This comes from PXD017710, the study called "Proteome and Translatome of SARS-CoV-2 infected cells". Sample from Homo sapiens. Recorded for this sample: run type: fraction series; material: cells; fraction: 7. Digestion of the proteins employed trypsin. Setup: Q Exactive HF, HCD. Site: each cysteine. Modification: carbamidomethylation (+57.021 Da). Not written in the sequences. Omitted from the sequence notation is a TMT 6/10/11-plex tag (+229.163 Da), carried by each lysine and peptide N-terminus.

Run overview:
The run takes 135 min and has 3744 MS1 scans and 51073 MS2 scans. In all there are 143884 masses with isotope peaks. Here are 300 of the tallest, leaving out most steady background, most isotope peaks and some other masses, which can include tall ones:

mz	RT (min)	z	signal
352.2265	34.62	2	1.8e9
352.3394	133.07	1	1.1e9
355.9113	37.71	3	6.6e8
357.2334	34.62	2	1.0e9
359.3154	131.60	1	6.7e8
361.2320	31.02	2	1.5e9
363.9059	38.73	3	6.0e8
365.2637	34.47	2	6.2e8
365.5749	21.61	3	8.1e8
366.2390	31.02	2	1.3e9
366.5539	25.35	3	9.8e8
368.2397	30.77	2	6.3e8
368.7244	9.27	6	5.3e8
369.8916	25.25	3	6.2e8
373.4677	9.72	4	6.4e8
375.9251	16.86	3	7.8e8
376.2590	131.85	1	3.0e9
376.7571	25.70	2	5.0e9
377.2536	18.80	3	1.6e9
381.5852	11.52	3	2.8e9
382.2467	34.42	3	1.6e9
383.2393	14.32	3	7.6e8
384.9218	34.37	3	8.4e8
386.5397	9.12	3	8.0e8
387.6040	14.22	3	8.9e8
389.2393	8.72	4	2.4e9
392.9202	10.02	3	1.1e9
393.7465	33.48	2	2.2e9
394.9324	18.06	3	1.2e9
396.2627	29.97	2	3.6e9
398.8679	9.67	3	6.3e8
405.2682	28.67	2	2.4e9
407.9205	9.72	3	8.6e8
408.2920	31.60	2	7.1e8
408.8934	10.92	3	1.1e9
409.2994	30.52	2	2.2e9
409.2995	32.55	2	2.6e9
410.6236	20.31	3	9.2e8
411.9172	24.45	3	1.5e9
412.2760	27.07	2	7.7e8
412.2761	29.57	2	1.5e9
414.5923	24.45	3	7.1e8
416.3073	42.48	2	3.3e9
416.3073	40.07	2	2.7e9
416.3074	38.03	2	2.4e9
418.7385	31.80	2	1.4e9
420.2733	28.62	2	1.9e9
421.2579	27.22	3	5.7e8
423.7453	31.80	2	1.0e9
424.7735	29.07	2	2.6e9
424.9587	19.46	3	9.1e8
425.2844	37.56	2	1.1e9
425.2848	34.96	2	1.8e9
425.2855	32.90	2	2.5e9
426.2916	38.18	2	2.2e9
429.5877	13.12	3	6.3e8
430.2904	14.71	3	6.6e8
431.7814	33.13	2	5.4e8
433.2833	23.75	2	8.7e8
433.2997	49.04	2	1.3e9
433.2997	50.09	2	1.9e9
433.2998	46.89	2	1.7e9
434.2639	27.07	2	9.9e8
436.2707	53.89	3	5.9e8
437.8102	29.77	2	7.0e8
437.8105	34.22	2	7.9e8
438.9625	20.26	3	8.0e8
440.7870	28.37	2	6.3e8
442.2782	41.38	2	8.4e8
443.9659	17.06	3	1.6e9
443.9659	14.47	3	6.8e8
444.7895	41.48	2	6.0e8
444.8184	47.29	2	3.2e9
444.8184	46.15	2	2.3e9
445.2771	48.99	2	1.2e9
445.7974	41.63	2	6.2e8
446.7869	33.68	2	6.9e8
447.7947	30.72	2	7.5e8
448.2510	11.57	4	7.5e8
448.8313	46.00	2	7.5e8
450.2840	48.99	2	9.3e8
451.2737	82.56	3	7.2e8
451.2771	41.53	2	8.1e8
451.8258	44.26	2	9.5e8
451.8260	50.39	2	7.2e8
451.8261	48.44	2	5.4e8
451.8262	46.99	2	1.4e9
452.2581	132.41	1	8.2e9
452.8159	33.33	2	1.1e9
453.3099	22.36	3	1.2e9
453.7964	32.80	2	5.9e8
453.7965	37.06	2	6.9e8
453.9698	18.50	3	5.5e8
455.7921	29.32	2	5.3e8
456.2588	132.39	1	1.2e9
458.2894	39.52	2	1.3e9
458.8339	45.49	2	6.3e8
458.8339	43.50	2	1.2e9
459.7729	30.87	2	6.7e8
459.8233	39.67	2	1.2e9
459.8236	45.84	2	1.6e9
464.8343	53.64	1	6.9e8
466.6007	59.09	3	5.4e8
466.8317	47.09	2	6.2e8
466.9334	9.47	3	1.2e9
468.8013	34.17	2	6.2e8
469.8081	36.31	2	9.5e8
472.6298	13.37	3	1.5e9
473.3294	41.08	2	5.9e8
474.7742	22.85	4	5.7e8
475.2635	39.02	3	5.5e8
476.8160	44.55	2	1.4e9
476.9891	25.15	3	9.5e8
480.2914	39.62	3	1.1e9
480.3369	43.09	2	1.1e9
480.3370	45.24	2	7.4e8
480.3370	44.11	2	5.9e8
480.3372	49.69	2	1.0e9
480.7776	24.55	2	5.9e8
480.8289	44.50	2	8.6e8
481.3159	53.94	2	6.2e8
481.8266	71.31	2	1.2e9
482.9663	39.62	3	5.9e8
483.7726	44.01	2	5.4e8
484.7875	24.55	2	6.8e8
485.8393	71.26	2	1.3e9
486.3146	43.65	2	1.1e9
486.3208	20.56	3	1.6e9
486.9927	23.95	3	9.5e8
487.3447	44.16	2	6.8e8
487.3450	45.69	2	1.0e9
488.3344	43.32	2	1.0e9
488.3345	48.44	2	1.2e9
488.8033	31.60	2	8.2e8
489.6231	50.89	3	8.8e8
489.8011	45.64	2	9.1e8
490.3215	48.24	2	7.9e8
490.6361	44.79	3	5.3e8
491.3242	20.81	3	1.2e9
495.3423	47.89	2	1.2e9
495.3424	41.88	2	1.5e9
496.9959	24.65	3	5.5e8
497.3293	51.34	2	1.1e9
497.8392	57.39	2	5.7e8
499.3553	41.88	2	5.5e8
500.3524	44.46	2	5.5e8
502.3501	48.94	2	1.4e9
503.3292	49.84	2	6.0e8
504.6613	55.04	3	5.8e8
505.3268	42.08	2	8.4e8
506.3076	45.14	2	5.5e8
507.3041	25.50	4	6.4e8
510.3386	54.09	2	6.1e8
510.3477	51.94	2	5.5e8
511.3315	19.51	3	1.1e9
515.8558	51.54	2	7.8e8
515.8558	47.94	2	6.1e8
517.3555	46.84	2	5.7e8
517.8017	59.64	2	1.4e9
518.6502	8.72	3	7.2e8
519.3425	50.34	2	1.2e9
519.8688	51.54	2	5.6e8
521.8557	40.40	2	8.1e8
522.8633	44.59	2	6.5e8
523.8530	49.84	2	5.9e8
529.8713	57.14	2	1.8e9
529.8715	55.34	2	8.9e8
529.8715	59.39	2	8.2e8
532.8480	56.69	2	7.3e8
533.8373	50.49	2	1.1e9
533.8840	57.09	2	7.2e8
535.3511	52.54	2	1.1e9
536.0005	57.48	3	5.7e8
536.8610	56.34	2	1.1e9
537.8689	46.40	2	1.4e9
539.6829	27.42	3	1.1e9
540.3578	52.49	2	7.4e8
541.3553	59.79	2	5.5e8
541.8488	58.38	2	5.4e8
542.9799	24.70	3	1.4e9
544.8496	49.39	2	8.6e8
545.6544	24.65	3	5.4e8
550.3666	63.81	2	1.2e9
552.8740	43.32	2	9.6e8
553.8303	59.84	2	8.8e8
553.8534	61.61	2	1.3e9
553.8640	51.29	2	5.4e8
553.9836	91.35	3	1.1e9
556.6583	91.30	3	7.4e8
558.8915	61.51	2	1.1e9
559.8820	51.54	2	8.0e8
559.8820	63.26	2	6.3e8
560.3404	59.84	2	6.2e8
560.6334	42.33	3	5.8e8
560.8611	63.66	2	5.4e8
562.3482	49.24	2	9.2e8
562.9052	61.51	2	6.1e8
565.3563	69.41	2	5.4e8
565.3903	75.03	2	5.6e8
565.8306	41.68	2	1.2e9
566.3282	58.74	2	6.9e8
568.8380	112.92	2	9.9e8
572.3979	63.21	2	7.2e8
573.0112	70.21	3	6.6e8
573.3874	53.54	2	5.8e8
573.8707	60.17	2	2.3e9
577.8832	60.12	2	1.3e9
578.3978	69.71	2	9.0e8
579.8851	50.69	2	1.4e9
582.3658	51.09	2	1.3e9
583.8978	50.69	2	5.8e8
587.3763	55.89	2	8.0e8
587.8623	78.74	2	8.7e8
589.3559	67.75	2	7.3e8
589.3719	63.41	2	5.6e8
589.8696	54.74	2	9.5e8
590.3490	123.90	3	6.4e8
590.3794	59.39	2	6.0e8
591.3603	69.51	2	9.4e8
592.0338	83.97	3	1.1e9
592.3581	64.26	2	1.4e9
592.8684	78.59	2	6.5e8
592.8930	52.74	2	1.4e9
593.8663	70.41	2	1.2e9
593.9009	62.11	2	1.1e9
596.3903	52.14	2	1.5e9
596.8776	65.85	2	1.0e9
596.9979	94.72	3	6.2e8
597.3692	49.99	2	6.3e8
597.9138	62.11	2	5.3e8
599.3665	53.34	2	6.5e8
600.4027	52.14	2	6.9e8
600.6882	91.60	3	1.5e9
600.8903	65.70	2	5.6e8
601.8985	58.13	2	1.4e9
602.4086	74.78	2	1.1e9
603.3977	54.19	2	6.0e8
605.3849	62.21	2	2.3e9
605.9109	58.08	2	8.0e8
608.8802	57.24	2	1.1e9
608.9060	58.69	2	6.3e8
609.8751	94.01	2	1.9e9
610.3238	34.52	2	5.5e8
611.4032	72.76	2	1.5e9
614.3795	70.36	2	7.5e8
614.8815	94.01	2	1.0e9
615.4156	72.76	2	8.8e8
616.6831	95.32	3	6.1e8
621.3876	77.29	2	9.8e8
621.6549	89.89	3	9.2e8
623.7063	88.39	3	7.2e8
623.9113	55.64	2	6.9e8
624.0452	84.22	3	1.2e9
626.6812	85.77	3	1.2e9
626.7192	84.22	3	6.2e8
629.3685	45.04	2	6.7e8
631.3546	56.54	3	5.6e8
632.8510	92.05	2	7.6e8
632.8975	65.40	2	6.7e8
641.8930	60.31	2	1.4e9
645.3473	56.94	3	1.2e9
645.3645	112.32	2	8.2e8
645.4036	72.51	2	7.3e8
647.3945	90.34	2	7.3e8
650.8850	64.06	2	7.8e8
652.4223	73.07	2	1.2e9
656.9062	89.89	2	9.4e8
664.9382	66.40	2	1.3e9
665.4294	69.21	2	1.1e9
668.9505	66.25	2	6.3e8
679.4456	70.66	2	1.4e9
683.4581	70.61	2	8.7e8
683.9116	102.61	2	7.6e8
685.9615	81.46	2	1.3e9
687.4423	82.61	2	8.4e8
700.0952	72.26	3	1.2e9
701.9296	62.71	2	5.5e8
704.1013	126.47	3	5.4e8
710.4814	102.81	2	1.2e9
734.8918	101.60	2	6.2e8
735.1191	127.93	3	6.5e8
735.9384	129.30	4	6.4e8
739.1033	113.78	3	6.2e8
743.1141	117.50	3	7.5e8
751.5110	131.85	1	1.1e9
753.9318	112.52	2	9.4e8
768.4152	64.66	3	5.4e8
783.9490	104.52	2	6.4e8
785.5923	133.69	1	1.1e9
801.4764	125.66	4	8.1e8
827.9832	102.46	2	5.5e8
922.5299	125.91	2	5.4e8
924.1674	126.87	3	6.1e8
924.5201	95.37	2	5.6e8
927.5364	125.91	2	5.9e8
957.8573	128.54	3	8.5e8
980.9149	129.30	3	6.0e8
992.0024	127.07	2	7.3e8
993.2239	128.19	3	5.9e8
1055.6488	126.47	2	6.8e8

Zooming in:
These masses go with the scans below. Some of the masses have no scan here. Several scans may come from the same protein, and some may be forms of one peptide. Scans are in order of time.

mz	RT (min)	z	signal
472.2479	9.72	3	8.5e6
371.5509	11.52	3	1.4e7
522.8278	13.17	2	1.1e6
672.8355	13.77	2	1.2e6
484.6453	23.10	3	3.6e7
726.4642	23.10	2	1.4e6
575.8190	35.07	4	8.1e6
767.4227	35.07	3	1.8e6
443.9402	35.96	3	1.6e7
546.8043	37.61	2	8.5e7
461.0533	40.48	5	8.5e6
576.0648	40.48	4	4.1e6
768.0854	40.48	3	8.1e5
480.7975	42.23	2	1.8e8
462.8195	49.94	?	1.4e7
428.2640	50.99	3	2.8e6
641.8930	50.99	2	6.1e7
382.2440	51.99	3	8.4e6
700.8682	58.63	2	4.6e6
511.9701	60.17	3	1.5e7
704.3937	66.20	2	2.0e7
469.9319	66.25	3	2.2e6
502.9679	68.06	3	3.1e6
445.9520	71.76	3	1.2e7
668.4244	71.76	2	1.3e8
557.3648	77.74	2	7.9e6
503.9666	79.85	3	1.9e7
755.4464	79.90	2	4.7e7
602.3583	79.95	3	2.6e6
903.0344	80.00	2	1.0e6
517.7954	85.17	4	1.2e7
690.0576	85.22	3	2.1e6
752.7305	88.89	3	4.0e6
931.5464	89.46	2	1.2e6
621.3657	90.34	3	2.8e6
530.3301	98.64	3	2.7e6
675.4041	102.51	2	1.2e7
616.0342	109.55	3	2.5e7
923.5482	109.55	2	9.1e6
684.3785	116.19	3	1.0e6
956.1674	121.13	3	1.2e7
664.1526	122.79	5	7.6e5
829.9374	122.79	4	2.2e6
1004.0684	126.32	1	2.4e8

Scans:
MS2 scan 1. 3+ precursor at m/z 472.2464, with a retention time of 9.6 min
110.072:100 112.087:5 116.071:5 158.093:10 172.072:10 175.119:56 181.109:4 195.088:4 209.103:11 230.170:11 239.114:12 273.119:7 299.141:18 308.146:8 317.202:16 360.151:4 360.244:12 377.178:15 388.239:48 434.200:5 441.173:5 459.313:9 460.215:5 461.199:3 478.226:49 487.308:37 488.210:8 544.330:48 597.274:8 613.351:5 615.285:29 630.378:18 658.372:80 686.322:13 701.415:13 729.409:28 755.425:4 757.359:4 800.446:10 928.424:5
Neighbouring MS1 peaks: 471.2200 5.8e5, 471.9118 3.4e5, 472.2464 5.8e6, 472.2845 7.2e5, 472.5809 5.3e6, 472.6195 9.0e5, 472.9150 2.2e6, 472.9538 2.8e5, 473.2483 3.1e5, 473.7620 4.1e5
Putative peptide: SAVGNAAHTSDR [99%]
Interpreted peaks: 110.072 immonium H; 112.087 immonium R-NH3; 158.093 y(1)-NH3+; 172.072 internal-GN; 175.119 y(1)+; 181.109 internal-AH-CO; 209.103 internal-AH; 230.170 cleaved tag; 239.114 internal-HT; 273.119 y(2)-NH3+; 299.141 y(5)-H2O++; 308.146 y(5)++; 317.202 b(1)+; 360.151 y(3)-NH3+; 360.244 a(2)+; 377.178 y(3)+; 388.239 b(2)+; 441.173 internal-HTSD; 459.313 a(3)+; 460.215 y(4)-H2O+; 461.199 y(4)-NH3+; 478.226 y(4)+; 487.308 b(3)+; 544.330 b(4)+; 597.274 y(5)-H2O+; 615.285 y(5)+; 630.378 a(5)+; 658.372 b(5)+; 686.322 y(6)+; 701.415 a(6)+; 729.409 b(6)+; 757.359 y(7)+; 800.446 b(7)+; 928.424 y(9)+

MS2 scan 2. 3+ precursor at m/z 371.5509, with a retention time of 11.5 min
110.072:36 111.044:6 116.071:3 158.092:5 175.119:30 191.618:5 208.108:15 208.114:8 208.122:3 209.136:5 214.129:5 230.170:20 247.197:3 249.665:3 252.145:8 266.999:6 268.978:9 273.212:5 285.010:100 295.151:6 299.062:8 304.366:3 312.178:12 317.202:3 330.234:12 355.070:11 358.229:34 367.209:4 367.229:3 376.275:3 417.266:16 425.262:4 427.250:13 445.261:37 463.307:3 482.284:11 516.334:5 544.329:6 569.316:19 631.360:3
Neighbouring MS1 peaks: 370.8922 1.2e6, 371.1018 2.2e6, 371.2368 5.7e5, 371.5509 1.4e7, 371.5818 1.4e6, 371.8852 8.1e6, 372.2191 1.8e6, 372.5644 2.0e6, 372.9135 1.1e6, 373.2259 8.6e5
Putative peptide: QSVSGLHR [99%]
Interpreted peaks: 110.072 immonium H; 158.092 y(1)-NH3+; 175.119 y(1)+; 230.170 cleaved tag; 295.151 y(2)-NH3+; 312.178 y(2)+; 330.234 a(1)+; 358.229 b(1)+; 417.266 a(2)+; 425.262 y(3)+; 427.250 b(2)-H2O+; 445.261 b(2)+; 482.284 y(4)+; 516.334 a(3)+; 544.329 b(3)+; 569.316 y(5)+; 631.360 b(4)+

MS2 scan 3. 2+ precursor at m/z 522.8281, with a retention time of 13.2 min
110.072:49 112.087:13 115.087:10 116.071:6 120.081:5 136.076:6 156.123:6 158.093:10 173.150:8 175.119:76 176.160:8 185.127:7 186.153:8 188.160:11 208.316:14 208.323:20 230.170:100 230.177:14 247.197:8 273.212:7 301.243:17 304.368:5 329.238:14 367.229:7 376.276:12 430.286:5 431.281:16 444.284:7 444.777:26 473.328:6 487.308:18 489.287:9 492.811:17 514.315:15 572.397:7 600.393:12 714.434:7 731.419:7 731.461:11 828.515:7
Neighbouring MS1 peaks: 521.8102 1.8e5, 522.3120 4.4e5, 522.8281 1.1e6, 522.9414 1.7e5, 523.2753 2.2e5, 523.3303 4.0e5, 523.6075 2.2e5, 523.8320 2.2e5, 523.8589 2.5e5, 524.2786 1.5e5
Putative peptide: VTGLNRR [80%]
Interpreted peaks: 112.087 immonium R-NH3; 158.093 y(1)-NH3+; 175.119 y(1)+; 230.170 cleaved tag; 301.243 a(1)+; 329.238 b(1)+; 430.286 b(2)+; 487.308 b(3)+; 514.315 p-NH3++; 572.397 a(4)+; 600.393 b(4)+; 714.434 b(5)+

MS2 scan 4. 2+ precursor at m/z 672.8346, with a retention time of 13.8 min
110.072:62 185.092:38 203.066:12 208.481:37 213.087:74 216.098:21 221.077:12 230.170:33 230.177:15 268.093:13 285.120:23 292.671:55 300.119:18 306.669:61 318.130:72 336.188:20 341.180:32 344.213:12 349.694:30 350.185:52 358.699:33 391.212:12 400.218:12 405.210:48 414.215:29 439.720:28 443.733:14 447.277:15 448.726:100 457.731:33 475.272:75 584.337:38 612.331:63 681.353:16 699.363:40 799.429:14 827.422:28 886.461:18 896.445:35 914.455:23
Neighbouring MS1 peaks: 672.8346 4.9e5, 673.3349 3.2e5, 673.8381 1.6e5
Putative peptide: SGTHSQSLPDS [99%]
Interpreted peaks: 110.072 immonium H; 185.092 internal-PD-CO; 203.066 y(2)-H2O+; 213.087 internal-PD; 216.098 internal-SQ; 221.077 y(2)+; 230.170 cleaved tag; 300.119 y(3)-H2O+; 318.130 y(3)+; 341.180 b(5)-H2O++; 350.185 b(5)++; 405.210 b(6)-H2O++; 414.215 b(6)++; 447.277 a(3)+; 448.726 b(7)-H2O++; 457.731 b(7)++; 475.272 b(3)+; 584.337 a(4)+; 612.331 b(4)+; 681.353 b(5)-H2O+; 699.363 b(5)+; 799.429 a(6)+; 827.422 b(6)+; 886.461 a(7)+; 896.445 b(7)-H2O+; 914.455 b(7)+

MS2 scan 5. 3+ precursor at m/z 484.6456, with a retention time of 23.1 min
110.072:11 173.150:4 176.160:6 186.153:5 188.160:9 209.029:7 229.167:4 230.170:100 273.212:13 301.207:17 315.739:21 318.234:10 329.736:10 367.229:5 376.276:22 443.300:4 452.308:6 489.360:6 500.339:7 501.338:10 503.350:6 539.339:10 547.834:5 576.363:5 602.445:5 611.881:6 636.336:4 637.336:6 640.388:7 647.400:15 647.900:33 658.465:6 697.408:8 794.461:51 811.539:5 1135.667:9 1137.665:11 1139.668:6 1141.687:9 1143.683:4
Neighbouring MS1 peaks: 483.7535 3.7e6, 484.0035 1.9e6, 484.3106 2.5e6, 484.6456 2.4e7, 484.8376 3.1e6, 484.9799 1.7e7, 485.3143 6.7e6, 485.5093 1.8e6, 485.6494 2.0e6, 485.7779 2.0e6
Putative peptide: AKPGTYK [99%]
Interpreted peaks: 230.170 cleaved tag; 273.212 a(1)+; 301.207 b(1)+; 329.736 b(2)++; 376.276 y(1)+; 539.339 y(2)+; 576.363 y(6)++; 640.388 y(3)+; 658.465 b(2)+; 697.408 y(4)+; 794.461 y(5)+

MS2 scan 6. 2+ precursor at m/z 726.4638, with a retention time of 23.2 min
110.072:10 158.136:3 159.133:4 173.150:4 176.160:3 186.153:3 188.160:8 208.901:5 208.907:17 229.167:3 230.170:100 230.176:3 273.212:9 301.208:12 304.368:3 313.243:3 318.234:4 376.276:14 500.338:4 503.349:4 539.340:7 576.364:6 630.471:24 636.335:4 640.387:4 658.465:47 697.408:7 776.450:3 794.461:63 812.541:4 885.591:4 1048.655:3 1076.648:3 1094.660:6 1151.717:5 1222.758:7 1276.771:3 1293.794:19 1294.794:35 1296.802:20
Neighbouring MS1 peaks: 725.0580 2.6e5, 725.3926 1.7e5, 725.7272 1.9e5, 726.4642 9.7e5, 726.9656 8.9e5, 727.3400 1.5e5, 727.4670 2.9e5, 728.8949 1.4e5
Same neutral mass as scan 5, at another charge and at about the same time. The peaks in common include that scan's b(1)+, b(2)+, y(1)+, y(2)+, y(3)+, y(4)+, y(5)+ and y(6)++.
Putative peptide: AKPGTYK [99%]
Interpreted peaks: 230.170 cleaved tag; 273.212 a(1)+; 301.208 b(1)+; 376.276 y(1)+; 539.340 y(2)+; 576.364 y(6)++; 630.471 a(2)+; 640.387 y(3)+; 658.465 b(2)+; 697.408 y(4)+; 776.450 y(5)-H2O+; 794.461 y(5)+; 812.541 b(4)+; 1048.655 a(6)+; 1076.648 b(6)+; 1151.717 y(6)+

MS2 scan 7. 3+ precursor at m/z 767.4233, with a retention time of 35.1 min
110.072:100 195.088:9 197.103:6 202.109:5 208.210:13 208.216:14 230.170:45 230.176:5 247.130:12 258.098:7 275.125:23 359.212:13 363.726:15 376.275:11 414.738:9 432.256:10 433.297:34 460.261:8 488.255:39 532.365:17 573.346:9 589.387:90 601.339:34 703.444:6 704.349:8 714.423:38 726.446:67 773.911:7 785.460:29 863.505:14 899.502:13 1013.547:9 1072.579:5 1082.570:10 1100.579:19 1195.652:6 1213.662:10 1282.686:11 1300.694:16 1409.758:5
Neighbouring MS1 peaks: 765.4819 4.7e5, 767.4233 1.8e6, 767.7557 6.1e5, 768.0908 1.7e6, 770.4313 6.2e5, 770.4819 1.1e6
Putative peptide: EEILANGGSLSHHHGVGK [99%]
Interpreted peaks: 110.072 immonium H; 195.088 internal-HG; 230.170 cleaved tag; 247.130 internal-HH-CO; 275.125 internal-HH; 359.212 b(1)+; 363.726 y(5)++; 376.275 y(1)+; 432.256 y(6)++; 433.297 y(2)+; 460.261 a(2)+; 488.255 b(2)+; 532.365 y(3)+; 573.346 a(3)+; 589.387 y(4)+; 601.339 b(3)+; 714.423 b(4)+; 726.446 y(5)+; 785.460 b(5)+; 863.505 y(6)+; 899.502 b(6)+; 1013.547 b(8)+; 1072.579 a(9)+; 1082.570 b(9)-H2O+; 1100.579 b(9)+; 1195.652 b(10)-H2O+; 1213.662 b(10)+; 1282.686 b(11)-H2O+; 1300.694 b(11)+

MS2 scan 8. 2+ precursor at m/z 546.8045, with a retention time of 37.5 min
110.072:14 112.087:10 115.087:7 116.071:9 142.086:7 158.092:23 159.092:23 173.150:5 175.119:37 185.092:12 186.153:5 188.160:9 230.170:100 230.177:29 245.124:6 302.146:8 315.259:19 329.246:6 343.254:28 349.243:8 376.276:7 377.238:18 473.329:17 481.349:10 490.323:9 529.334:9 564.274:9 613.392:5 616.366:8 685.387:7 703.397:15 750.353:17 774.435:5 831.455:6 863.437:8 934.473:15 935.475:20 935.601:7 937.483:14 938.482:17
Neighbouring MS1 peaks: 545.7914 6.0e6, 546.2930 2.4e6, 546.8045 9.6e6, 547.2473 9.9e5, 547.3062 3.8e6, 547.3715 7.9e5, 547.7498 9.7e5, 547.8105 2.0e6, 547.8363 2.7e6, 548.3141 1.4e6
Putative peptide: LWSSAGSR [99%]
Interpreted peaks: 112.087 immonium R-NH3; 158.092 y(1)-NH3+; 159.092 immonium W; 175.119 y(1)+; 230.170 cleaved tag; 245.124 y(2)-NH3+; 302.146 y(3)-NH3+; 315.259 a(1)+; 343.254 b(1)+; 529.334 b(2)+; 564.274 y(6)+; 616.366 b(3)+; 685.387 b(4)-H2O+; 703.397 b(4)+; 750.353 y(7)+; 774.435 b(5)+; 831.455 b(6)+

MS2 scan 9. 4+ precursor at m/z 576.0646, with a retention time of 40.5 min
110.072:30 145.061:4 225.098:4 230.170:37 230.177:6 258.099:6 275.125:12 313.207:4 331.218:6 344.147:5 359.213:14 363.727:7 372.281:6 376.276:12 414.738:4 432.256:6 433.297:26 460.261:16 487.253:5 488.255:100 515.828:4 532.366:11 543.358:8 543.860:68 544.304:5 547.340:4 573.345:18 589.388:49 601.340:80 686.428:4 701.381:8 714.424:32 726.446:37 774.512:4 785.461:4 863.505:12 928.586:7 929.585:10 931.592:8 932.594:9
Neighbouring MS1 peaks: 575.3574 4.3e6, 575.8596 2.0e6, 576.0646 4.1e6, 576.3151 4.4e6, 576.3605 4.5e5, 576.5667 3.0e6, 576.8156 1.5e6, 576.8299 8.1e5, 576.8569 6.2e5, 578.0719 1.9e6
Compared with scan 7, this peptide measures about 0.98 Da heavier. Recurring here: that scan's y(1)+, y(2)+, y(3)+, y(4)+, y(5)+, y(5)++, y(6)+ and y(6)++.
Putative peptide: EEILAN(deam)GGSLSHHHGVGK [98%]
Interpreted peaks: 110.072 immonium H; 145.061 internal-GS; 225.098 internal-SH; 230.170 cleaved tag; 275.125 internal-HH; 331.218 a(1)+; 359.213 b(1)+; 363.727 y(5)++; 376.276 y(1)+; 432.256 y(6)++; 433.297 y(2)+; 460.261 a(2)+; 488.255 b(2)+; 532.366 y(3)+; 544.304 y(8)++; 573.345 a(3)+; 589.388 y(4)+; 601.340 b(3)+; 686.428 a(4)+; 701.381 y(12)++; 714.424 b(4)+; 726.446 y(5)+; 785.461 b(5)+; 863.505 y(6)+

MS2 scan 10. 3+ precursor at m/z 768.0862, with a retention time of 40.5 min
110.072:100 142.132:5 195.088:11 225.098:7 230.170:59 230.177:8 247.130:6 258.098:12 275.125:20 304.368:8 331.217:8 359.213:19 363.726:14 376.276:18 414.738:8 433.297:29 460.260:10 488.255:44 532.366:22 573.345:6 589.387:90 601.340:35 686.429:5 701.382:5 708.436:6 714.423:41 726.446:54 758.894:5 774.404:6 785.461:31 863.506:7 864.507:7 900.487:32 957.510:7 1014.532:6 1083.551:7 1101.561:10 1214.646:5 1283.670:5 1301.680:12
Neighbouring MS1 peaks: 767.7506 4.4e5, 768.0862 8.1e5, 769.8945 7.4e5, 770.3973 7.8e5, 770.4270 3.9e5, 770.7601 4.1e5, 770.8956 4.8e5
Putative peptide: EEILAN(deam)GGSLSHHHGVGK via the M+1 peak [90%]
Interpreted peaks: 110.072 immonium H; 195.088 internal-HG; 225.098 internal-SH; 230.170 cleaved tag; 247.130 internal-HH-CO; 275.125 internal-HH; 331.217 a(1)+; 359.213 b(1)+; 363.726 y(5)++; 376.276 y(1)+; 433.297 y(2)+; 460.260 a(2)+; 488.255 b(2)+; 532.366 y(3)+; 573.345 a(3)+; 589.387 y(4)+; 601.340 b(3)+; 686.429 a(4)+; 701.382 y(12)++; 714.423 b(4)+; 726.446 y(5)+; 758.894 y(13)++; 785.461 b(5)+; 863.506 y(6)+; 864.507 y(6)+ isotope; 900.487 b(6)+; 957.510 b(7)+; 1014.532 b(8)+; 1083.551 b(9)-H2O+; 1101.561 b(9)+; 1214.646 b(10)+; 1283.670 b(11)-H2O+; 1301.680 b(11)+

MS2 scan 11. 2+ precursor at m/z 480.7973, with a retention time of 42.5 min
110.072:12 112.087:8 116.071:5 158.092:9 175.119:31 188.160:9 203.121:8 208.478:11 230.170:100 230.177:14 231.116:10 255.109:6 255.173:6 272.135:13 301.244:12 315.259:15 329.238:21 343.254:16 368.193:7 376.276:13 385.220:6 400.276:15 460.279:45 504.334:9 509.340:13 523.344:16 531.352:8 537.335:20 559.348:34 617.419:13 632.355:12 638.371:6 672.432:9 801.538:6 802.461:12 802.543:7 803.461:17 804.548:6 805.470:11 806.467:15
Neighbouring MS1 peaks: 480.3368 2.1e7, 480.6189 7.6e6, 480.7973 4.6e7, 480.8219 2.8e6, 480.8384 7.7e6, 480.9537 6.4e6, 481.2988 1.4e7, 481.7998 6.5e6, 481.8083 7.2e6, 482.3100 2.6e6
Putative peptide: no reliable match

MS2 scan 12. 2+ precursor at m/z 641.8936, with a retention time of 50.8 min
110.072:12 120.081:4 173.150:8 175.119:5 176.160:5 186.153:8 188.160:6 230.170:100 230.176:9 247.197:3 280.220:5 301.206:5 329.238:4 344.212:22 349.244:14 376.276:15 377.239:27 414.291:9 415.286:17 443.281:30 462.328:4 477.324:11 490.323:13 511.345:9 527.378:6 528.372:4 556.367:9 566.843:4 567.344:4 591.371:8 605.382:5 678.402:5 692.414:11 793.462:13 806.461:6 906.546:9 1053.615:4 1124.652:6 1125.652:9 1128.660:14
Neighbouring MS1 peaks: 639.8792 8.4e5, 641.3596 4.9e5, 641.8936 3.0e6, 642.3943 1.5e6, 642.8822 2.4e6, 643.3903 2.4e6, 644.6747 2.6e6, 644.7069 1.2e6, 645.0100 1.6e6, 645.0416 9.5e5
Putative peptide: FLTSQTK [99%]
Interpreted peaks: 120.081 immonium F; 230.170 cleaved tag; 349.244 a(1)+; 376.276 y(1)+; 377.239 b(1)+; 462.328 a(2)+; 477.324 y(2)+; 490.323 b(2)+; 591.371 b(3)+; 605.382 y(3)+; 678.402 b(4)+; 692.414 y(4)+; 793.462 y(5)+; 806.461 b(5)+; 906.546 y(6)+

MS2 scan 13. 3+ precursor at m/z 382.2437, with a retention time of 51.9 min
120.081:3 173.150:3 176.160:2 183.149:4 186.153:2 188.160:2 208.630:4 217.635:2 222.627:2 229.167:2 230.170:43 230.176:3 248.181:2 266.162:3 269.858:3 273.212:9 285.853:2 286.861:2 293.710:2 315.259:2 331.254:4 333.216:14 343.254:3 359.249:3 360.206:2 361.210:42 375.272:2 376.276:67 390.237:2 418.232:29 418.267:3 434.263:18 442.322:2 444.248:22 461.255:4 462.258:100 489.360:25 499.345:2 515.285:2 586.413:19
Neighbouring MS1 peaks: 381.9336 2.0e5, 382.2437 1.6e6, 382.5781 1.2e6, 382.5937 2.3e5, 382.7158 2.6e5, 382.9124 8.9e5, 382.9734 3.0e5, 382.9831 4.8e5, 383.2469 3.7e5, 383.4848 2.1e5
Putative peptide: no peptide assigned

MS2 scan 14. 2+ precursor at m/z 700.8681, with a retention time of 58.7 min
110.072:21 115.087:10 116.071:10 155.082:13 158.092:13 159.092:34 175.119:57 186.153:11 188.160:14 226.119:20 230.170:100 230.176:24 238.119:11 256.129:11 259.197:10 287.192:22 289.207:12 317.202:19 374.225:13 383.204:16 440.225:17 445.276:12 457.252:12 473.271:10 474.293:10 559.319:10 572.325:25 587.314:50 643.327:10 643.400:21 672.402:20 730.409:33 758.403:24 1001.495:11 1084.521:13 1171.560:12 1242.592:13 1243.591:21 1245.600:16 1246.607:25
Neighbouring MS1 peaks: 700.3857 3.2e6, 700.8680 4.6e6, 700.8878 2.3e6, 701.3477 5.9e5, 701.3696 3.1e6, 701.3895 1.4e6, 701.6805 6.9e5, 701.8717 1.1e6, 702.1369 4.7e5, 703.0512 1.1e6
Putative peptide: SGPTWWGPQR [99%]
Interpreted peaks: 158.092 y(1)-NH3+; 159.092 immonium W; 175.119 y(1)+; 230.170 cleaved tag; 238.119 internal-GPT-H2O; 256.129 internal-GPT; 289.207 a(1)+; 317.202 b(1)+; 374.225 b(2)+; 383.204 y(3)-NH3+; 440.225 y(4)-NH3+; 457.252 y(4)+; 572.325 b(4)+; 643.327 y(5)+; 730.409 a(5)+; 758.403 b(5)+; 1001.495 b(7)+

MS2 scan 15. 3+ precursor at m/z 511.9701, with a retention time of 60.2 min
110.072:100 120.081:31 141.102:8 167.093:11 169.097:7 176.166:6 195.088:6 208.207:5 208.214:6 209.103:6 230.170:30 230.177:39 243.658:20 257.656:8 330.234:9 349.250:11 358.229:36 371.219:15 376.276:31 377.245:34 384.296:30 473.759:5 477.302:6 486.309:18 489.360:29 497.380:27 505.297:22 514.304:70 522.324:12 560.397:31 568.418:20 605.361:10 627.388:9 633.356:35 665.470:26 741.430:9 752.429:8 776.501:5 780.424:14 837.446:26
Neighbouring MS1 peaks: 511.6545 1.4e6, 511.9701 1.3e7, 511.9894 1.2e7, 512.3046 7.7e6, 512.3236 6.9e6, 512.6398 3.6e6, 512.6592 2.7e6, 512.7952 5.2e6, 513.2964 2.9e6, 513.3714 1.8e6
Putative peptide: QFQFGHALK [99%]
Interpreted peaks: 110.072 immonium H; 120.081 immonium F; 167.093 internal-GH-CO; 195.088 internal-GH; 209.103 internal-HA; 230.170 cleaved tag; 330.234 a(1)+; 358.229 b(1)+; 376.276 y(1)+; 477.302 a(2)+; 489.360 y(2)+; 505.297 b(2)+; 560.397 y(3)+; 605.361 a(3)+; 633.356 b(3)+; 752.429 a(4)+; 780.424 b(4)+; 837.446 b(5)+

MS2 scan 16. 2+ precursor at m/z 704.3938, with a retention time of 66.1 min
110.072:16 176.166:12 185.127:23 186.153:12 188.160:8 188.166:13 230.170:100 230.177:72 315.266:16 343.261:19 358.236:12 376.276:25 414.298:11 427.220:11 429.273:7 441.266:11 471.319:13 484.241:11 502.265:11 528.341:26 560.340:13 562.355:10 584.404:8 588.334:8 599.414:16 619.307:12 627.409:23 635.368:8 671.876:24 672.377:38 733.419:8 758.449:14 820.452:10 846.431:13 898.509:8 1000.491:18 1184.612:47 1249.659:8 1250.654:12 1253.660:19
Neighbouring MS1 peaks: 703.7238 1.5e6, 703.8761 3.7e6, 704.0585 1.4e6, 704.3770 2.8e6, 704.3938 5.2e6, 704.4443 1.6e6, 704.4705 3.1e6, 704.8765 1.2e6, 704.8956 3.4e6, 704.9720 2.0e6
Putative peptide: PNFSGNWK [90%]
Interpreted peaks: 230.170 cleaved tag; 376.276 y(1)+; 441.266 b(2)+; 560.340 a(3)+; 562.355 y(2)+; 588.334 b(3)+; 733.419 y(4)+; 820.452 y(5)+; 846.431 b(6)+

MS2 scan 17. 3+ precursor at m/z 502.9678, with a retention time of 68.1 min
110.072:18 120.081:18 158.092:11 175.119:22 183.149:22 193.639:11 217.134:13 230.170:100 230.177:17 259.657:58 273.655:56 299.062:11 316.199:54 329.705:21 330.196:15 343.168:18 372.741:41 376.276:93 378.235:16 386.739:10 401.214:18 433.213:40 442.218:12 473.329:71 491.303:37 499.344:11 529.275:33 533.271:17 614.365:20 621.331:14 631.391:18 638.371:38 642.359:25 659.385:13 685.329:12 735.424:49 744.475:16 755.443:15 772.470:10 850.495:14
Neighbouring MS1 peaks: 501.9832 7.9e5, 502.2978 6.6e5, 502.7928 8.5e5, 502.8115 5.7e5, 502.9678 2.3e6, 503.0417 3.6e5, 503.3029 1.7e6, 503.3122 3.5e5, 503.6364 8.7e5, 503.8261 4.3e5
Putative peptide: RCILPFDK [99%]
Interpreted peaks: 120.081 immonium F; 193.639 b(1)++; 230.170 cleaved tag; 273.655 b(2)++; 330.196 b(3)++; 376.276 y(1)+; 386.739 b(4)++; 491.303 y(2)+; 529.275 b(2)-NH3+; 631.391 a(3)+; 638.371 y(3)+; 642.359 b(3)-NH3+; 659.385 b(3)+; 735.424 y(4)+; 744.475 a(4)+; 755.443 b(4)-NH3+; 772.470 b(4)+

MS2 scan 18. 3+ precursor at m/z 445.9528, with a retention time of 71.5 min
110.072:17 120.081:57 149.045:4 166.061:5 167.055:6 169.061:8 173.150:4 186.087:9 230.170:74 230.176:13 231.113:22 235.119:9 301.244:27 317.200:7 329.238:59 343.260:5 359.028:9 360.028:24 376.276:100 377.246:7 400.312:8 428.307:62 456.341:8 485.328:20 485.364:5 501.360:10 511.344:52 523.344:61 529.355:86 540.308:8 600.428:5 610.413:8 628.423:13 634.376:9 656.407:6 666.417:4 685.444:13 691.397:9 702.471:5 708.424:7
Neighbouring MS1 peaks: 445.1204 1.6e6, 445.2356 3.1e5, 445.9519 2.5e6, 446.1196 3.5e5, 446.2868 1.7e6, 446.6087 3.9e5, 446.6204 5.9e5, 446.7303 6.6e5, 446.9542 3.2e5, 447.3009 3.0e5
Putative peptide: VVTVGQFK [99%]
Interpreted peaks: 120.081 immonium F; 186.087 internal-GQ; 230.170 cleaved tag; 301.244 a(1)+; 329.238 b(1)+; 376.276 y(1)+; 400.312 a(2)+; 428.307 b(2)+; 501.360 a(3)+; 511.344 b(3)-H2O+; 523.344 y(2)+; 529.355 b(3)+; 600.428 a(4)+; 610.413 b(4)-H2O+; 628.423 b(4)+; 634.376 y(3)-NH3+; 685.444 b(5)+; 691.397 y(4)-NH3+; 708.424 y(4)+

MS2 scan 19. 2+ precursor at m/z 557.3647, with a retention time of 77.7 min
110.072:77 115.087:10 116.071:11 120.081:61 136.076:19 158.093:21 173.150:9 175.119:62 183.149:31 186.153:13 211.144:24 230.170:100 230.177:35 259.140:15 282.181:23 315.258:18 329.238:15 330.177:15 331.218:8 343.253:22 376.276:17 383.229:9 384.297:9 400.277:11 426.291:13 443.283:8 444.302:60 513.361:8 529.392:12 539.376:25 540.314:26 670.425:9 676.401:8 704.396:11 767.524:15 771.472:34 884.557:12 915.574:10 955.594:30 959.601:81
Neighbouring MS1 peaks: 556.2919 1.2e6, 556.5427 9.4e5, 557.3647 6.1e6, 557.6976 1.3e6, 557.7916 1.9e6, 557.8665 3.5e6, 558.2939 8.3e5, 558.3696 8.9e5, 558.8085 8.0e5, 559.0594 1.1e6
Putative peptide: ITIPIATR [98%]
Interpreted peaks: 158.093 y(1)-NH3+; 175.119 y(1)+; 230.170 cleaved tag; 259.140 y(2)-NH3+; 282.181 internal-PIA; 315.258 a(1)+; 330.177 y(3)-NH3+; 343.253 b(1)+; 383.229 internal-PIAT; 426.291 b(2)-H2O+; 444.302 b(2)+; 529.392 a(3)+; 539.376 b(3)-H2O+; 540.314 y(5)-NH3+; 670.425 y(6)+; 767.524 b(5)+; 771.472 y(7)+

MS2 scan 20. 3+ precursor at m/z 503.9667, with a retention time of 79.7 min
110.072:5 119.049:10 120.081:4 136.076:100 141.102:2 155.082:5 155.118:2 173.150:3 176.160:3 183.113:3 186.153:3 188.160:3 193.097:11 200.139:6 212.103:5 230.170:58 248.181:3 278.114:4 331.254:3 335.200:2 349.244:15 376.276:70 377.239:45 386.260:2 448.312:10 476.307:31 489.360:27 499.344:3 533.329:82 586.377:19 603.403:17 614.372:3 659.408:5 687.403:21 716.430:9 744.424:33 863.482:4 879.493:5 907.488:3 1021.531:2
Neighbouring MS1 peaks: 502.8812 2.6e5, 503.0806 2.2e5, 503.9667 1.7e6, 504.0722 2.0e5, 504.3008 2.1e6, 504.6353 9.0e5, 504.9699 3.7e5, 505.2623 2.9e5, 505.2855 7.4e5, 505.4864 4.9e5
Putative peptide: FVGPGGYNLK [99%]
Interpreted peaks: 120.081 immonium F; 136.076 immonium Y; 155.082 internal-GP; 212.103 internal-GPG; 230.170 cleaved tag; 278.114 internal-YN; 349.244 a(1)+; 376.276 y(1)+; 377.239 b(1)+; 448.312 a(2)+; 476.307 b(2)+; 489.360 y(2)+; 533.329 b(3)+; 586.377 y(3)-NH3+; 603.403 y(3)+; 659.408 a(5)+; 687.403 b(5)+; 716.430 a(6)+; 744.424 b(6)+; 863.482 y(6)-NH3+; 879.493 a(7)+; 907.488 b(7)+; 1021.531 b(8)+

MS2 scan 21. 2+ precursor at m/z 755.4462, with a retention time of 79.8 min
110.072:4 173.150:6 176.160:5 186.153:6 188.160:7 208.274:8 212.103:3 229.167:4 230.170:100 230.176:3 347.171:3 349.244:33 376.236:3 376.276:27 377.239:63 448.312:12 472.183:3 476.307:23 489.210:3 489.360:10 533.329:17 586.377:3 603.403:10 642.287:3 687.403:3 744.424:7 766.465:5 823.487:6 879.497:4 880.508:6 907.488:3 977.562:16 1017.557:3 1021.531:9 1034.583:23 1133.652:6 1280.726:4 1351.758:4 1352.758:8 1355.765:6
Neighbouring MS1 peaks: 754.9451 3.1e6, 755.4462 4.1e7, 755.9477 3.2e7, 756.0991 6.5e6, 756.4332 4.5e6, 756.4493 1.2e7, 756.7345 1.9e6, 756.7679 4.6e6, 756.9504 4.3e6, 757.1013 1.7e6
Same neutral mass as scan 20, in a different charge state and at about the same time. Shared peaks include scan 20's b(3)+, b(5)+, b(6)+, b(7)+, b(8)+, y(1)+, y(2)+ and y(3)+.
Putative peptide: FVGPGGYNLK [99%]
Interpreted peaks: 212.103 internal-GPG; 230.170 cleaved tag; 349.244 a(1)+; 376.276 y(1)+; 377.239 b(1)+; 448.312 a(2)+; 476.307 b(2)+; 489.210 internal-PGGYN; 489.360 y(2)+; 533.329 b(3)+; 586.377 y(3)-NH3+; 603.403 y(3)+; 687.403 b(5)+; 744.424 b(6)+; 766.465 y(4)+; 823.487 y(5)+; 879.497 a(7)+; 880.508 y(6)+; 907.488 b(7)+; 977.562 y(7)+; 1017.557 y(8)-NH3+; 1021.531 b(8)+; 1034.583 y(8)+; 1133.652 y(9)+

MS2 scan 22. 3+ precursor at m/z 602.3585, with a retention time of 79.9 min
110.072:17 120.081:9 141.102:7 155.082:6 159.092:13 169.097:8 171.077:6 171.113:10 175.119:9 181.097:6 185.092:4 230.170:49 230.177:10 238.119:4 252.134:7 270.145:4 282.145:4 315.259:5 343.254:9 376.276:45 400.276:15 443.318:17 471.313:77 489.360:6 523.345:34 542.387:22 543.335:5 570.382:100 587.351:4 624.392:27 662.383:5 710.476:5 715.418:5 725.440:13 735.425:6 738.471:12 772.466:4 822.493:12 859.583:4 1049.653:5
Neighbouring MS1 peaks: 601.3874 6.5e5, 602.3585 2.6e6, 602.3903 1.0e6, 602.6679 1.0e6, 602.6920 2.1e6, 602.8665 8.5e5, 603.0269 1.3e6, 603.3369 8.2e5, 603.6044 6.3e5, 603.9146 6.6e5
Putative peptide: LGAVPATSGPTTFK [99%]
Interpreted peaks: 120.081 immonium F; 141.102 internal-PA-CO; 155.082 internal-GP; 169.097 internal-PA; 171.113 internal-AV; 230.170 cleaved tag; 252.134 internal-PAT-H2O; 270.145 internal-PAT; 315.259 a(1)+; 343.254 b(1)+; 376.276 y(1)+; 400.276 b(2)+; 443.318 a(3)+; 471.313 b(3)+; 523.345 y(2)+; 542.387 a(4)+; 570.382 b(4)+; 624.392 y(3)+; 710.476 a(6)+; 725.440 y(4)+; 738.471 b(6)+; 822.493 y(5)+

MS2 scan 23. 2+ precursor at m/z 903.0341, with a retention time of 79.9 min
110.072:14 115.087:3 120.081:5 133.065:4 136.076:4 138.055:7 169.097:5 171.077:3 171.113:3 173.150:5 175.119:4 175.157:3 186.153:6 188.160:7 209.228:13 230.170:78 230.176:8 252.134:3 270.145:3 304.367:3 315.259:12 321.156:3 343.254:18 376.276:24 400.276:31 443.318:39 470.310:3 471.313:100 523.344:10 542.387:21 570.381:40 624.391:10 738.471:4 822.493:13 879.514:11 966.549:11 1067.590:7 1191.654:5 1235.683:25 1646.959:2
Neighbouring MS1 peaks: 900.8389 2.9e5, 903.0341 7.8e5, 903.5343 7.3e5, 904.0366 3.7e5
The same neutral mass as scan 22, at another charge and at about the same time. Recurring here: that scan's b(2)+, b(3)+, b(4)+, b(6)+, y(1)+, y(2)+, y(3)+ and y(5)+.
Putative peptide: LGAVPATSGPTTFK [99%]
Interpreted peaks: 120.081 immonium F; 169.097 internal-PA; 171.113 internal-AV; 230.170 cleaved tag; 252.134 internal-PAT-H2O; 270.145 internal-PAT; 315.259 a(1)+; 343.254 b(1)+; 376.276 y(1)+; 400.276 b(2)+; 443.318 a(3)+; 471.313 b(3)+; 523.344 y(2)+; 542.387 a(4)+; 570.381 b(4)+; 624.391 y(3)+; 738.471 b(6)+; 822.493 y(5)+; 879.514 y(6)+; 966.549 y(7)+; 1067.590 y(8)+; 1235.683 y(10)+

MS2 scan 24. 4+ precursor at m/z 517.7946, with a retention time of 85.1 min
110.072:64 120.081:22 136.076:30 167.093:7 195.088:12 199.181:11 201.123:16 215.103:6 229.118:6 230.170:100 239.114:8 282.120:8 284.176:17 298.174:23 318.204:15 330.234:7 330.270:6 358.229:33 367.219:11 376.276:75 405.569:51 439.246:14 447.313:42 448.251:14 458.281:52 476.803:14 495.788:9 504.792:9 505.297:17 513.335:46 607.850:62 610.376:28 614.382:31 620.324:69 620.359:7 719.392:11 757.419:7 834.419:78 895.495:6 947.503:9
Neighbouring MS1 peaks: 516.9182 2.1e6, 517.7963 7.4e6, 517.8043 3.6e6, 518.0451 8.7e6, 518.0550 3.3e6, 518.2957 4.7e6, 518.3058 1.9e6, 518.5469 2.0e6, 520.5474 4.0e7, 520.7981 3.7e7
Putative peptide: QFDVDILISGHTHK [99%]
Interpreted peaks: 110.072 immonium H; 120.081 immonium F; 167.093 internal-GH-CO; 195.088 internal-GH; 201.123 internal-IS; 215.103 internal-DV; 229.118 internal-DI; 230.170 cleaved tag; 239.114 internal-HT; 282.120 internal-SGH; 330.234 a(1)+; 358.229 b(1)+; 367.219 y(4)-H2O++; 376.276 y(1)+; 439.246 y(6)-H2O++; 448.251 y(6)++; 495.788 y(7)-H2O++; 504.792 y(7)++; 505.297 b(2)+; 513.335 y(2)+; 614.382 y(3)+; 620.324 b(3)+; 719.392 b(4)+; 834.419 b(5)+; 895.495 y(6)+; 947.503 b(6)+

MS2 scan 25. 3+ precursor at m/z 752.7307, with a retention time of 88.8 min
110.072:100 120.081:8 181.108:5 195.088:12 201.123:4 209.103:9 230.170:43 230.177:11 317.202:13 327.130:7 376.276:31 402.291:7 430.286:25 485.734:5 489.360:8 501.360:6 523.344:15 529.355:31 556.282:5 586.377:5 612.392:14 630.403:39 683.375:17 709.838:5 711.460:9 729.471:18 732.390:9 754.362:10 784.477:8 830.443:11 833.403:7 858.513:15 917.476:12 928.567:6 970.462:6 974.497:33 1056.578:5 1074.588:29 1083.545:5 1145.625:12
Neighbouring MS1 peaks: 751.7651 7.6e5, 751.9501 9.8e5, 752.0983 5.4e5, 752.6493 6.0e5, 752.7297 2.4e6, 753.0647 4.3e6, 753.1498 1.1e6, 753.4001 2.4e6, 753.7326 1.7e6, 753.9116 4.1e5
Putative peptide: SLVTVETDAHGSFCFK [99%]
Interpreted peaks: 110.072 immonium H; 120.081 immonium F; 181.108 internal-AH-CO; 195.088 internal-HG; 201.123 internal-VT; 209.103 internal-AH; 230.170 cleaved tag; 317.202 b(1)+; 376.276 y(1)+; 402.291 a(2)+; 430.286 b(2)+; 501.360 a(3)+; 523.344 y(2)+; 529.355 b(3)+; 556.282 y(7)++; 612.392 b(4)-H2O+; 630.403 b(4)+; 683.375 y(3)+; 711.460 b(5)-H2O+; 729.471 b(5)+; 830.443 y(4)+; 858.513 b(6)+; 917.476 y(5)+; 974.497 y(6)+; 1056.578 b(8)-H2O+; 1074.588 b(8)+; 1145.625 b(9)+

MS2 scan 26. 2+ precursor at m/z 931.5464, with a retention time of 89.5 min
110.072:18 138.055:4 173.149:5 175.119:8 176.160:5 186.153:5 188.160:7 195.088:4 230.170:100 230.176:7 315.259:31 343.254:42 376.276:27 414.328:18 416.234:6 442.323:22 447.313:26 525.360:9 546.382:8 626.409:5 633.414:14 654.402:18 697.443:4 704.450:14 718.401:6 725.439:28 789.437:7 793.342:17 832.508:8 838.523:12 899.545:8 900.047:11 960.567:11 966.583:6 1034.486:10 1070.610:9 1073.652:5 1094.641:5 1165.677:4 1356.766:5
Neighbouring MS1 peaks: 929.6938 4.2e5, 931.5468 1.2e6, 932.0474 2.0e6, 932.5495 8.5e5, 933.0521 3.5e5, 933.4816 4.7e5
Putative peptide: IVM(ox)EAIQQASVAK [99%]
Interpreted peaks: 230.170 cleaved tag; 315.259 a(1)+; 343.254 b(1)+; 376.276 y(1)+; 414.328 a(2)+; 442.323 b(2)+; 447.313 y(2)+; 525.360 b(3)-CH4SO+; 546.382 y(3)+; 633.414 y(4)+; 654.402 b(4)-CH4SO+; 704.450 y(5)+; 718.401 b(4)+; 725.439 b(5)-CH4SO+; 789.437 b(5)+; 832.508 y(6)+; 838.523 b(6)-CH4SO+; 899.545 p-CH4SO++; 900.047 p-CH4SO++ isotope; 960.567 y(7)+; 966.583 b(7)-CH4SO+; 1073.652 y(8)+; 1094.641 b(8)-CH4SO+; 1165.677 b(9)-CH4SO+; 1356.766 y(11)-CH4SO+

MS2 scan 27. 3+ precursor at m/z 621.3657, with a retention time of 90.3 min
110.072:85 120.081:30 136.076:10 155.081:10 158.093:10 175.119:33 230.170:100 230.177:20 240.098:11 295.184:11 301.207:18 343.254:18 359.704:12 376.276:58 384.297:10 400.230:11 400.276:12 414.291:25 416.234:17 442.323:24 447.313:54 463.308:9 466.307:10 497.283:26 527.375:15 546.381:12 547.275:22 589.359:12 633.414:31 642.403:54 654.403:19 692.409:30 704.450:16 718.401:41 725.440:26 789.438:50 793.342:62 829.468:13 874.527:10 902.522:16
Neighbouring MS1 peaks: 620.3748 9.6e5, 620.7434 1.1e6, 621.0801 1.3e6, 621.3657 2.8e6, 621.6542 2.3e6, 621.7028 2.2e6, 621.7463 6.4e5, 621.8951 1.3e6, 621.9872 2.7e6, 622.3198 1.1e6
Same neutral mass as scan 26, in a different charge state. Shared peaks include scan 26's b(2)+, b(4)+, b(5)+, y(1)+, y(2)+, y(3)+, y(4)+ and y(5)+.
Putative peptide: IVM(ox)EAIQQASVAK [99%]
Interpreted peaks: 230.170 cleaved tag; 343.254 b(1)+; 376.276 y(1)+; 442.323 b(2)+; 447.313 y(2)+; 546.381 y(3)+; 589.359 b(3)+; 633.414 y(4)+; 654.403 b(4)-CH4SO+; 704.450 y(5)+; 718.401 b(4)+; 725.440 b(5)-CH4SO+; 789.438 b(5)+; 874.527 a(6)+; 902.522 b(6)+
Apparently also in the isolation window: GEMMDLQHGSLFLR, charge 3, m/z 621.65; its peaks: 175.119 y(1)+; 416.234 b(2)+; 547.275 b(3)+; 692.409 y(6)+; 793.342 b(5)+; 829.468 y(7)+

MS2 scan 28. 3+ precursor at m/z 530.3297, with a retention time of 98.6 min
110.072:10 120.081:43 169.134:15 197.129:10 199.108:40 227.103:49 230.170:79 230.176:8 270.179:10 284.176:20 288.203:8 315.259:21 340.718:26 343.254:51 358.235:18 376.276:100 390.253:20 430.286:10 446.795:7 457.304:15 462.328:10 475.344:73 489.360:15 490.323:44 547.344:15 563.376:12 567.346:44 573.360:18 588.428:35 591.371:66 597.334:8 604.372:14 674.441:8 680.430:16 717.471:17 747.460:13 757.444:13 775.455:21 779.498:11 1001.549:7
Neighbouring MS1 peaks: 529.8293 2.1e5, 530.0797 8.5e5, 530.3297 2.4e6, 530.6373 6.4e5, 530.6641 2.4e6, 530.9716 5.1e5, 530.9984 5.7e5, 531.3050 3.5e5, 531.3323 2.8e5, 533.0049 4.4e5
Putative peptide: LFTPSPEIVK [99%]
Interpreted peaks: 120.081 immonium F; 199.108 internal-TP; 227.103 internal-PE; 230.170 cleaved tag; 315.259 a(1)+; 343.254 b(1)+; 376.276 y(1)+; 462.328 a(2)+; 475.344 y(2)+; 490.323 b(2)+; 563.376 a(3)+; 573.360 b(3)-H2O+; 588.428 y(3)+; 591.371 b(3)+; 717.471 y(4)+; 747.460 a(5)+; 757.444 b(5)-H2O+; 775.455 b(5)+; 1001.549 b(7)+
Apparently also in the isolation window: ISHLVLPVQPENALK, charge 4, m/z 529.83; its peaks: 430.286 b(2)+; 489.360 y(2)+; 567.346 b(3)+; 674.441 y(4)+; 680.430 b(4)+; 779.498 b(5)+

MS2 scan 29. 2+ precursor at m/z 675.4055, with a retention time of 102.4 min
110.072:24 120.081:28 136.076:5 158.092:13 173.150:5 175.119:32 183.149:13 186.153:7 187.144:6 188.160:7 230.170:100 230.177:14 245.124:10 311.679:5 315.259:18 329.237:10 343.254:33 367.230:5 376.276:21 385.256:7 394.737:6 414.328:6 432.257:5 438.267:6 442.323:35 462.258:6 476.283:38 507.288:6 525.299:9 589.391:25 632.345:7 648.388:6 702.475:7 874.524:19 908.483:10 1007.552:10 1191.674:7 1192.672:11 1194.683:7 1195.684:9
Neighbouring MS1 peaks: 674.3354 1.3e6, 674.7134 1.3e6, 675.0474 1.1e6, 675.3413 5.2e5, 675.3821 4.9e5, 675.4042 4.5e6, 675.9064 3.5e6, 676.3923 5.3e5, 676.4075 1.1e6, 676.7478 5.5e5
Putative peptide: LVFIGDTLSR [99%]
Interpreted peaks: 120.081 immonium F; 158.092 y(1)-NH3+; 175.119 y(1)+; 230.170 cleaved tag; 245.124 y(2)-NH3+; 315.259 a(1)+; 343.254 b(1)+; 414.328 a(2)+; 442.323 b(2)+; 476.283 y(4)+; 589.391 b(3)+; 702.475 b(4)+; 874.524 b(6)+; 908.483 y(8)+; 1007.552 y(9)+

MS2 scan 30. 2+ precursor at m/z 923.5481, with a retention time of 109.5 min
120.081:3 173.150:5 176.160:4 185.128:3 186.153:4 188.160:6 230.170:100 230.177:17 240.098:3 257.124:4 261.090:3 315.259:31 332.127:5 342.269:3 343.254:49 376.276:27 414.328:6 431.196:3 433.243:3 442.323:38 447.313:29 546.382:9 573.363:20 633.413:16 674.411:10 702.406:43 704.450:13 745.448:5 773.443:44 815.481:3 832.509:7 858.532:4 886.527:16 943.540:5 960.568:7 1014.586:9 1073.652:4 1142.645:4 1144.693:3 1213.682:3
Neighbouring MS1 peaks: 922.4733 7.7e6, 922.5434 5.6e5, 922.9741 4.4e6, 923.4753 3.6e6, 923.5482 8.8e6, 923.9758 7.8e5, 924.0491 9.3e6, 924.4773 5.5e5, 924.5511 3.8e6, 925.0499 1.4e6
Against scan 27, this peptide measures about 15.99 Da lighter. Shared peaks include that scan's b(1)+, b(2)+, y(1)+, y(2)+, y(3)+, y(4)+ and y(5)+. Shifted by that mass: that scan's b(3)+ to 573.363, b(4)+ to 702.406, b(5)+ to 773.443, b(6)+ to 886.527.
Putative peptide: IVMEAIQQASVAK [99%]
Interpreted peaks: 185.128 internal-AI; 230.170 cleaved tag; 257.124 internal-QQ; 261.090 internal-ME; 315.259 a(1)+; 332.127 internal-MEA; 343.254 b(1)+; 376.276 y(1)+; 414.328 a(2)+; 431.196 internal-VMEA; 442.323 b(2)+; 447.313 y(2)+; 546.382 y(3)+; 573.363 b(3)+; 633.413 y(4)+; 674.411 a(4)+; 702.406 b(4)+; 704.450 y(5)+; 745.448 a(5)+; 773.443 b(5)+; 815.481 y(6)-NH3+; 832.509 y(6)+; 858.532 a(6)+; 886.527 b(6)+; 943.540 y(7)-NH3+; 960.568 y(7)+; 1014.586 b(7)+; 1073.652 y(8)+; 1142.645 b(8)+; 1144.693 y(9)+; 1213.682 b(9)+

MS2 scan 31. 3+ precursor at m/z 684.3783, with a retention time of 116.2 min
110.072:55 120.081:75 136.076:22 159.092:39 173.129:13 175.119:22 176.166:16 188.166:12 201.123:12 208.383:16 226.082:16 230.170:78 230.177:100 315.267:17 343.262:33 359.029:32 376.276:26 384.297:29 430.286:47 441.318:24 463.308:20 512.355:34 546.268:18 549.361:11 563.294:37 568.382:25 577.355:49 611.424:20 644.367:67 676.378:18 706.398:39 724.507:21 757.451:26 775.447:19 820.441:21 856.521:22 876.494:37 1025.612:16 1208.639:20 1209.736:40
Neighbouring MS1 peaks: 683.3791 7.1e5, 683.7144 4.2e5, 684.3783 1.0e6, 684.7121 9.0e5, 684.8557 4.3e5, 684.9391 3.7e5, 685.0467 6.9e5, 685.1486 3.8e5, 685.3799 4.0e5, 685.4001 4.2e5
Putative peptide: SLFENQNITVIPSGFR [99%]
Interpreted peaks: 120.081 immonium F; 175.119 y(1)+; 230.170 cleaved tag; 430.286 b(2)+; 546.268 y(5)-NH3+; 549.361 a(3)+; 563.294 y(5)+; 577.355 b(3)+; 676.378 y(6)+; 706.398 b(4)+; 775.447 y(7)+; 820.441 b(5)+; 876.494 y(8)+

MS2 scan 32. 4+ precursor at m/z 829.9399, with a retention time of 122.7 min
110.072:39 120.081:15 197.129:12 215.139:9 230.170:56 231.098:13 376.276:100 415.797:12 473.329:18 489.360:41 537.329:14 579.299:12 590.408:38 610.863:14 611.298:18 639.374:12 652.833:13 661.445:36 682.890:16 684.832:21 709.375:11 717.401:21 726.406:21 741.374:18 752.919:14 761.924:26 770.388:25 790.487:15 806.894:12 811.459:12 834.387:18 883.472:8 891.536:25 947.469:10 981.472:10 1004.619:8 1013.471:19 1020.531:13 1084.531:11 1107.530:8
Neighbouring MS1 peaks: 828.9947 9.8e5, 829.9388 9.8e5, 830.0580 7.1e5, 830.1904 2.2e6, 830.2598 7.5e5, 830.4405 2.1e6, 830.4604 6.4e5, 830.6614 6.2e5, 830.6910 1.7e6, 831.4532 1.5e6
Putative peptide: M(ox)STGPDIHHFIMGSEGTLGVITEATIK [99%]
Interpreted peaks: 110.072 immonium H; 120.081 immonium F; 197.129 internal-TL-H2O; 215.139 internal-TL; 230.170 cleaved tag; 231.098 internal-TE; 376.276 y(1)+; 489.360 y(2)+; 590.408 y(3)+; 611.298 b(9)++; 661.445 y(4)+; 684.832 b(10)++; 741.374 b(11)++; 770.388 b(6)-CH4SO+; 790.487 y(5)+; 806.894 b(12)++; 834.387 b(6)+; 883.472 b(7)-CH4SO+; 891.536 y(6)+; 947.469 b(7)+; 1004.619 y(7)+; 1013.471 b(17)-H2O++; 1020.531 b(8)-CH4SO+; 1084.531 b(8)+; 1107.530 b(19)++

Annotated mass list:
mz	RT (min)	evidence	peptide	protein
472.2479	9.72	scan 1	SAVGNAAHTSDR	BCAR1
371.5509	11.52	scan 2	QSVSGLHR	LRRC47
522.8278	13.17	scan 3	VTGLNRR (uncertain)	PNPT1, if the peptide is right
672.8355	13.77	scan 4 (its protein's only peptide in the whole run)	SGTHSQSLPDS	MED21 (rests on one peptide)
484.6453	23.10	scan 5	AKPGTYK	NOMO1 (or a close relative)
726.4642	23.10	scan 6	AKPGTYK	NOMO1 (or a close relative)
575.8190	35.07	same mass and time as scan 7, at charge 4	EEILANGGSLSHHHGVGK	AGPS
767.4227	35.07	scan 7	EEILANGGSLSHHHGVGK	AGPS
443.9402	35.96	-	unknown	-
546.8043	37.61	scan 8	LWSSAGSR	PNPT1
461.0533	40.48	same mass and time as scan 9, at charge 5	EEILAN(deam)GGSLSHHHGVGK	AGPS
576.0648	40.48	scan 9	EEILAN(deam)GGSLSHHHGVGK	AGPS
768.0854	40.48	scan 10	EEILAN(deam)GGSLSHHHGVGK via the M+1 peak	AGPS
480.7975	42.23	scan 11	unknown	-
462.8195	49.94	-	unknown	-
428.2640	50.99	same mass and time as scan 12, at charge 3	FLTSQTK	LRRC47
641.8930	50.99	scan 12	FLTSQTK	LRRC47
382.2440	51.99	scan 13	unknown	-
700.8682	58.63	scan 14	SGPTWWGPQR	NAXE
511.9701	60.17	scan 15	QFQFGHALK	AGPS
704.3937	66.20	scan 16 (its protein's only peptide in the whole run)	PNFSGNWK	CRABP2 (rests on one peptide)
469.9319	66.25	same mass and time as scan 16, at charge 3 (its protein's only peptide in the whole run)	PNFSGNWK	CRABP2 (rests on one peptide)
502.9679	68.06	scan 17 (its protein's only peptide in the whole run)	RCILPFDK	SLIRP (rests on one peptide)
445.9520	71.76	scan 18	VVTVGQFK	VPS29
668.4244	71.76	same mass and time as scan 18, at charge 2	VVTVGQFK	VPS29
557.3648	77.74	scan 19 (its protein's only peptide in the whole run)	ITIPIATR	ITGA11 (rests on one peptide)
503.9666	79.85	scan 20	FVGPGGYNLK	PNPT1
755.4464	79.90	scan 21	FVGPGGYNLK	PNPT1
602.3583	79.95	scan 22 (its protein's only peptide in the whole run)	LGAVPATSGPTTFK	ZNF512 (rests on one peptide)
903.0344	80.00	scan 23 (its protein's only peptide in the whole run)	LGAVPATSGPTTFK	ZNF512 (rests on one peptide)
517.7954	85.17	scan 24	QFDVDILISGHTHK	VPS29
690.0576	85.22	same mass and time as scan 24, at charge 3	QFDVDILISGHTHK	VPS29
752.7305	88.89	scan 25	SLVTVETDAHGSFCFK	NOMO1 (or a close relative)
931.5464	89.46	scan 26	IVM(ox)EAIQQASVAK	PNPT1
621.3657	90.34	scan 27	IVM(ox)EAIQQASVAK	PNPT1
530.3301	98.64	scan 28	LFTPSPEIVK	PNPT1
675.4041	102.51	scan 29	LVFIGDTLSR	BCAR1
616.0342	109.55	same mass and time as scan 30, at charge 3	IVMEAIQQASVAK	PNPT1
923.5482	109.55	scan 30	IVMEAIQQASVAK	PNPT1
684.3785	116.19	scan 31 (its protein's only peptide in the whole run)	SLFENQNITVIPSGFR	L3MBTL3 (rests on one peptide)
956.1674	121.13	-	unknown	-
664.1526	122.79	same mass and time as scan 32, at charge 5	M(ox)STGPDIHHFIMGSEGTLGVITEATIK	AGPS
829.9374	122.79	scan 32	M(ox)STGPDIHHFIMGSEGTLGVITEATIK	AGPS
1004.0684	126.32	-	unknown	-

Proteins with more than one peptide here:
- Scans 1 and 29: 2 peptides of Breast cancer anti-estrogen resistance protein 1 (BCAR1, P56945). These scans cover residues 524-535 and 792-801 of its 870 residues.
- Scans 2 and 12: 2 peptides of Leucine-rich repeat-containing protein 47 (LRRC47, Q8N1G4). These scans cover residues 355-361 and 430-437 of its 583 residues.
- Scans 5, 6 and 25: 2 peptides of BOS complex subunit NOMO1 (NOMO1, Q15155). These scans cover residues 441-463 of its 1222 residues. Each could also come from a close relative.
- Scans 7, 9, 10, 15 and 32: 3 peptides of Alkyldihydroxyacetonephosphate synthase, peroxisomal (AGPS, O00116). These scans cover residues 354-380, 425-433 and 604-621 of its 658 residues.
- Scans 8, 20, 21, 26, 27, 28 and 30: 4 peptides of Polyribonucleotide nucleotidyltransferase 1, mitochondrial (PNPT1, Q8TCS8). These scans cover residues 38-45, 276-285, 570-582 and 620-629 of its 783 residues. Scan 3 may belong here too.
- Scans 18 and 24: 2 peptides of Vacuolar protein sorting-associated protein 29 (VPS29, Q9UBQ0). These scans cover residues 74-81 and 105-118 of its 182 residues.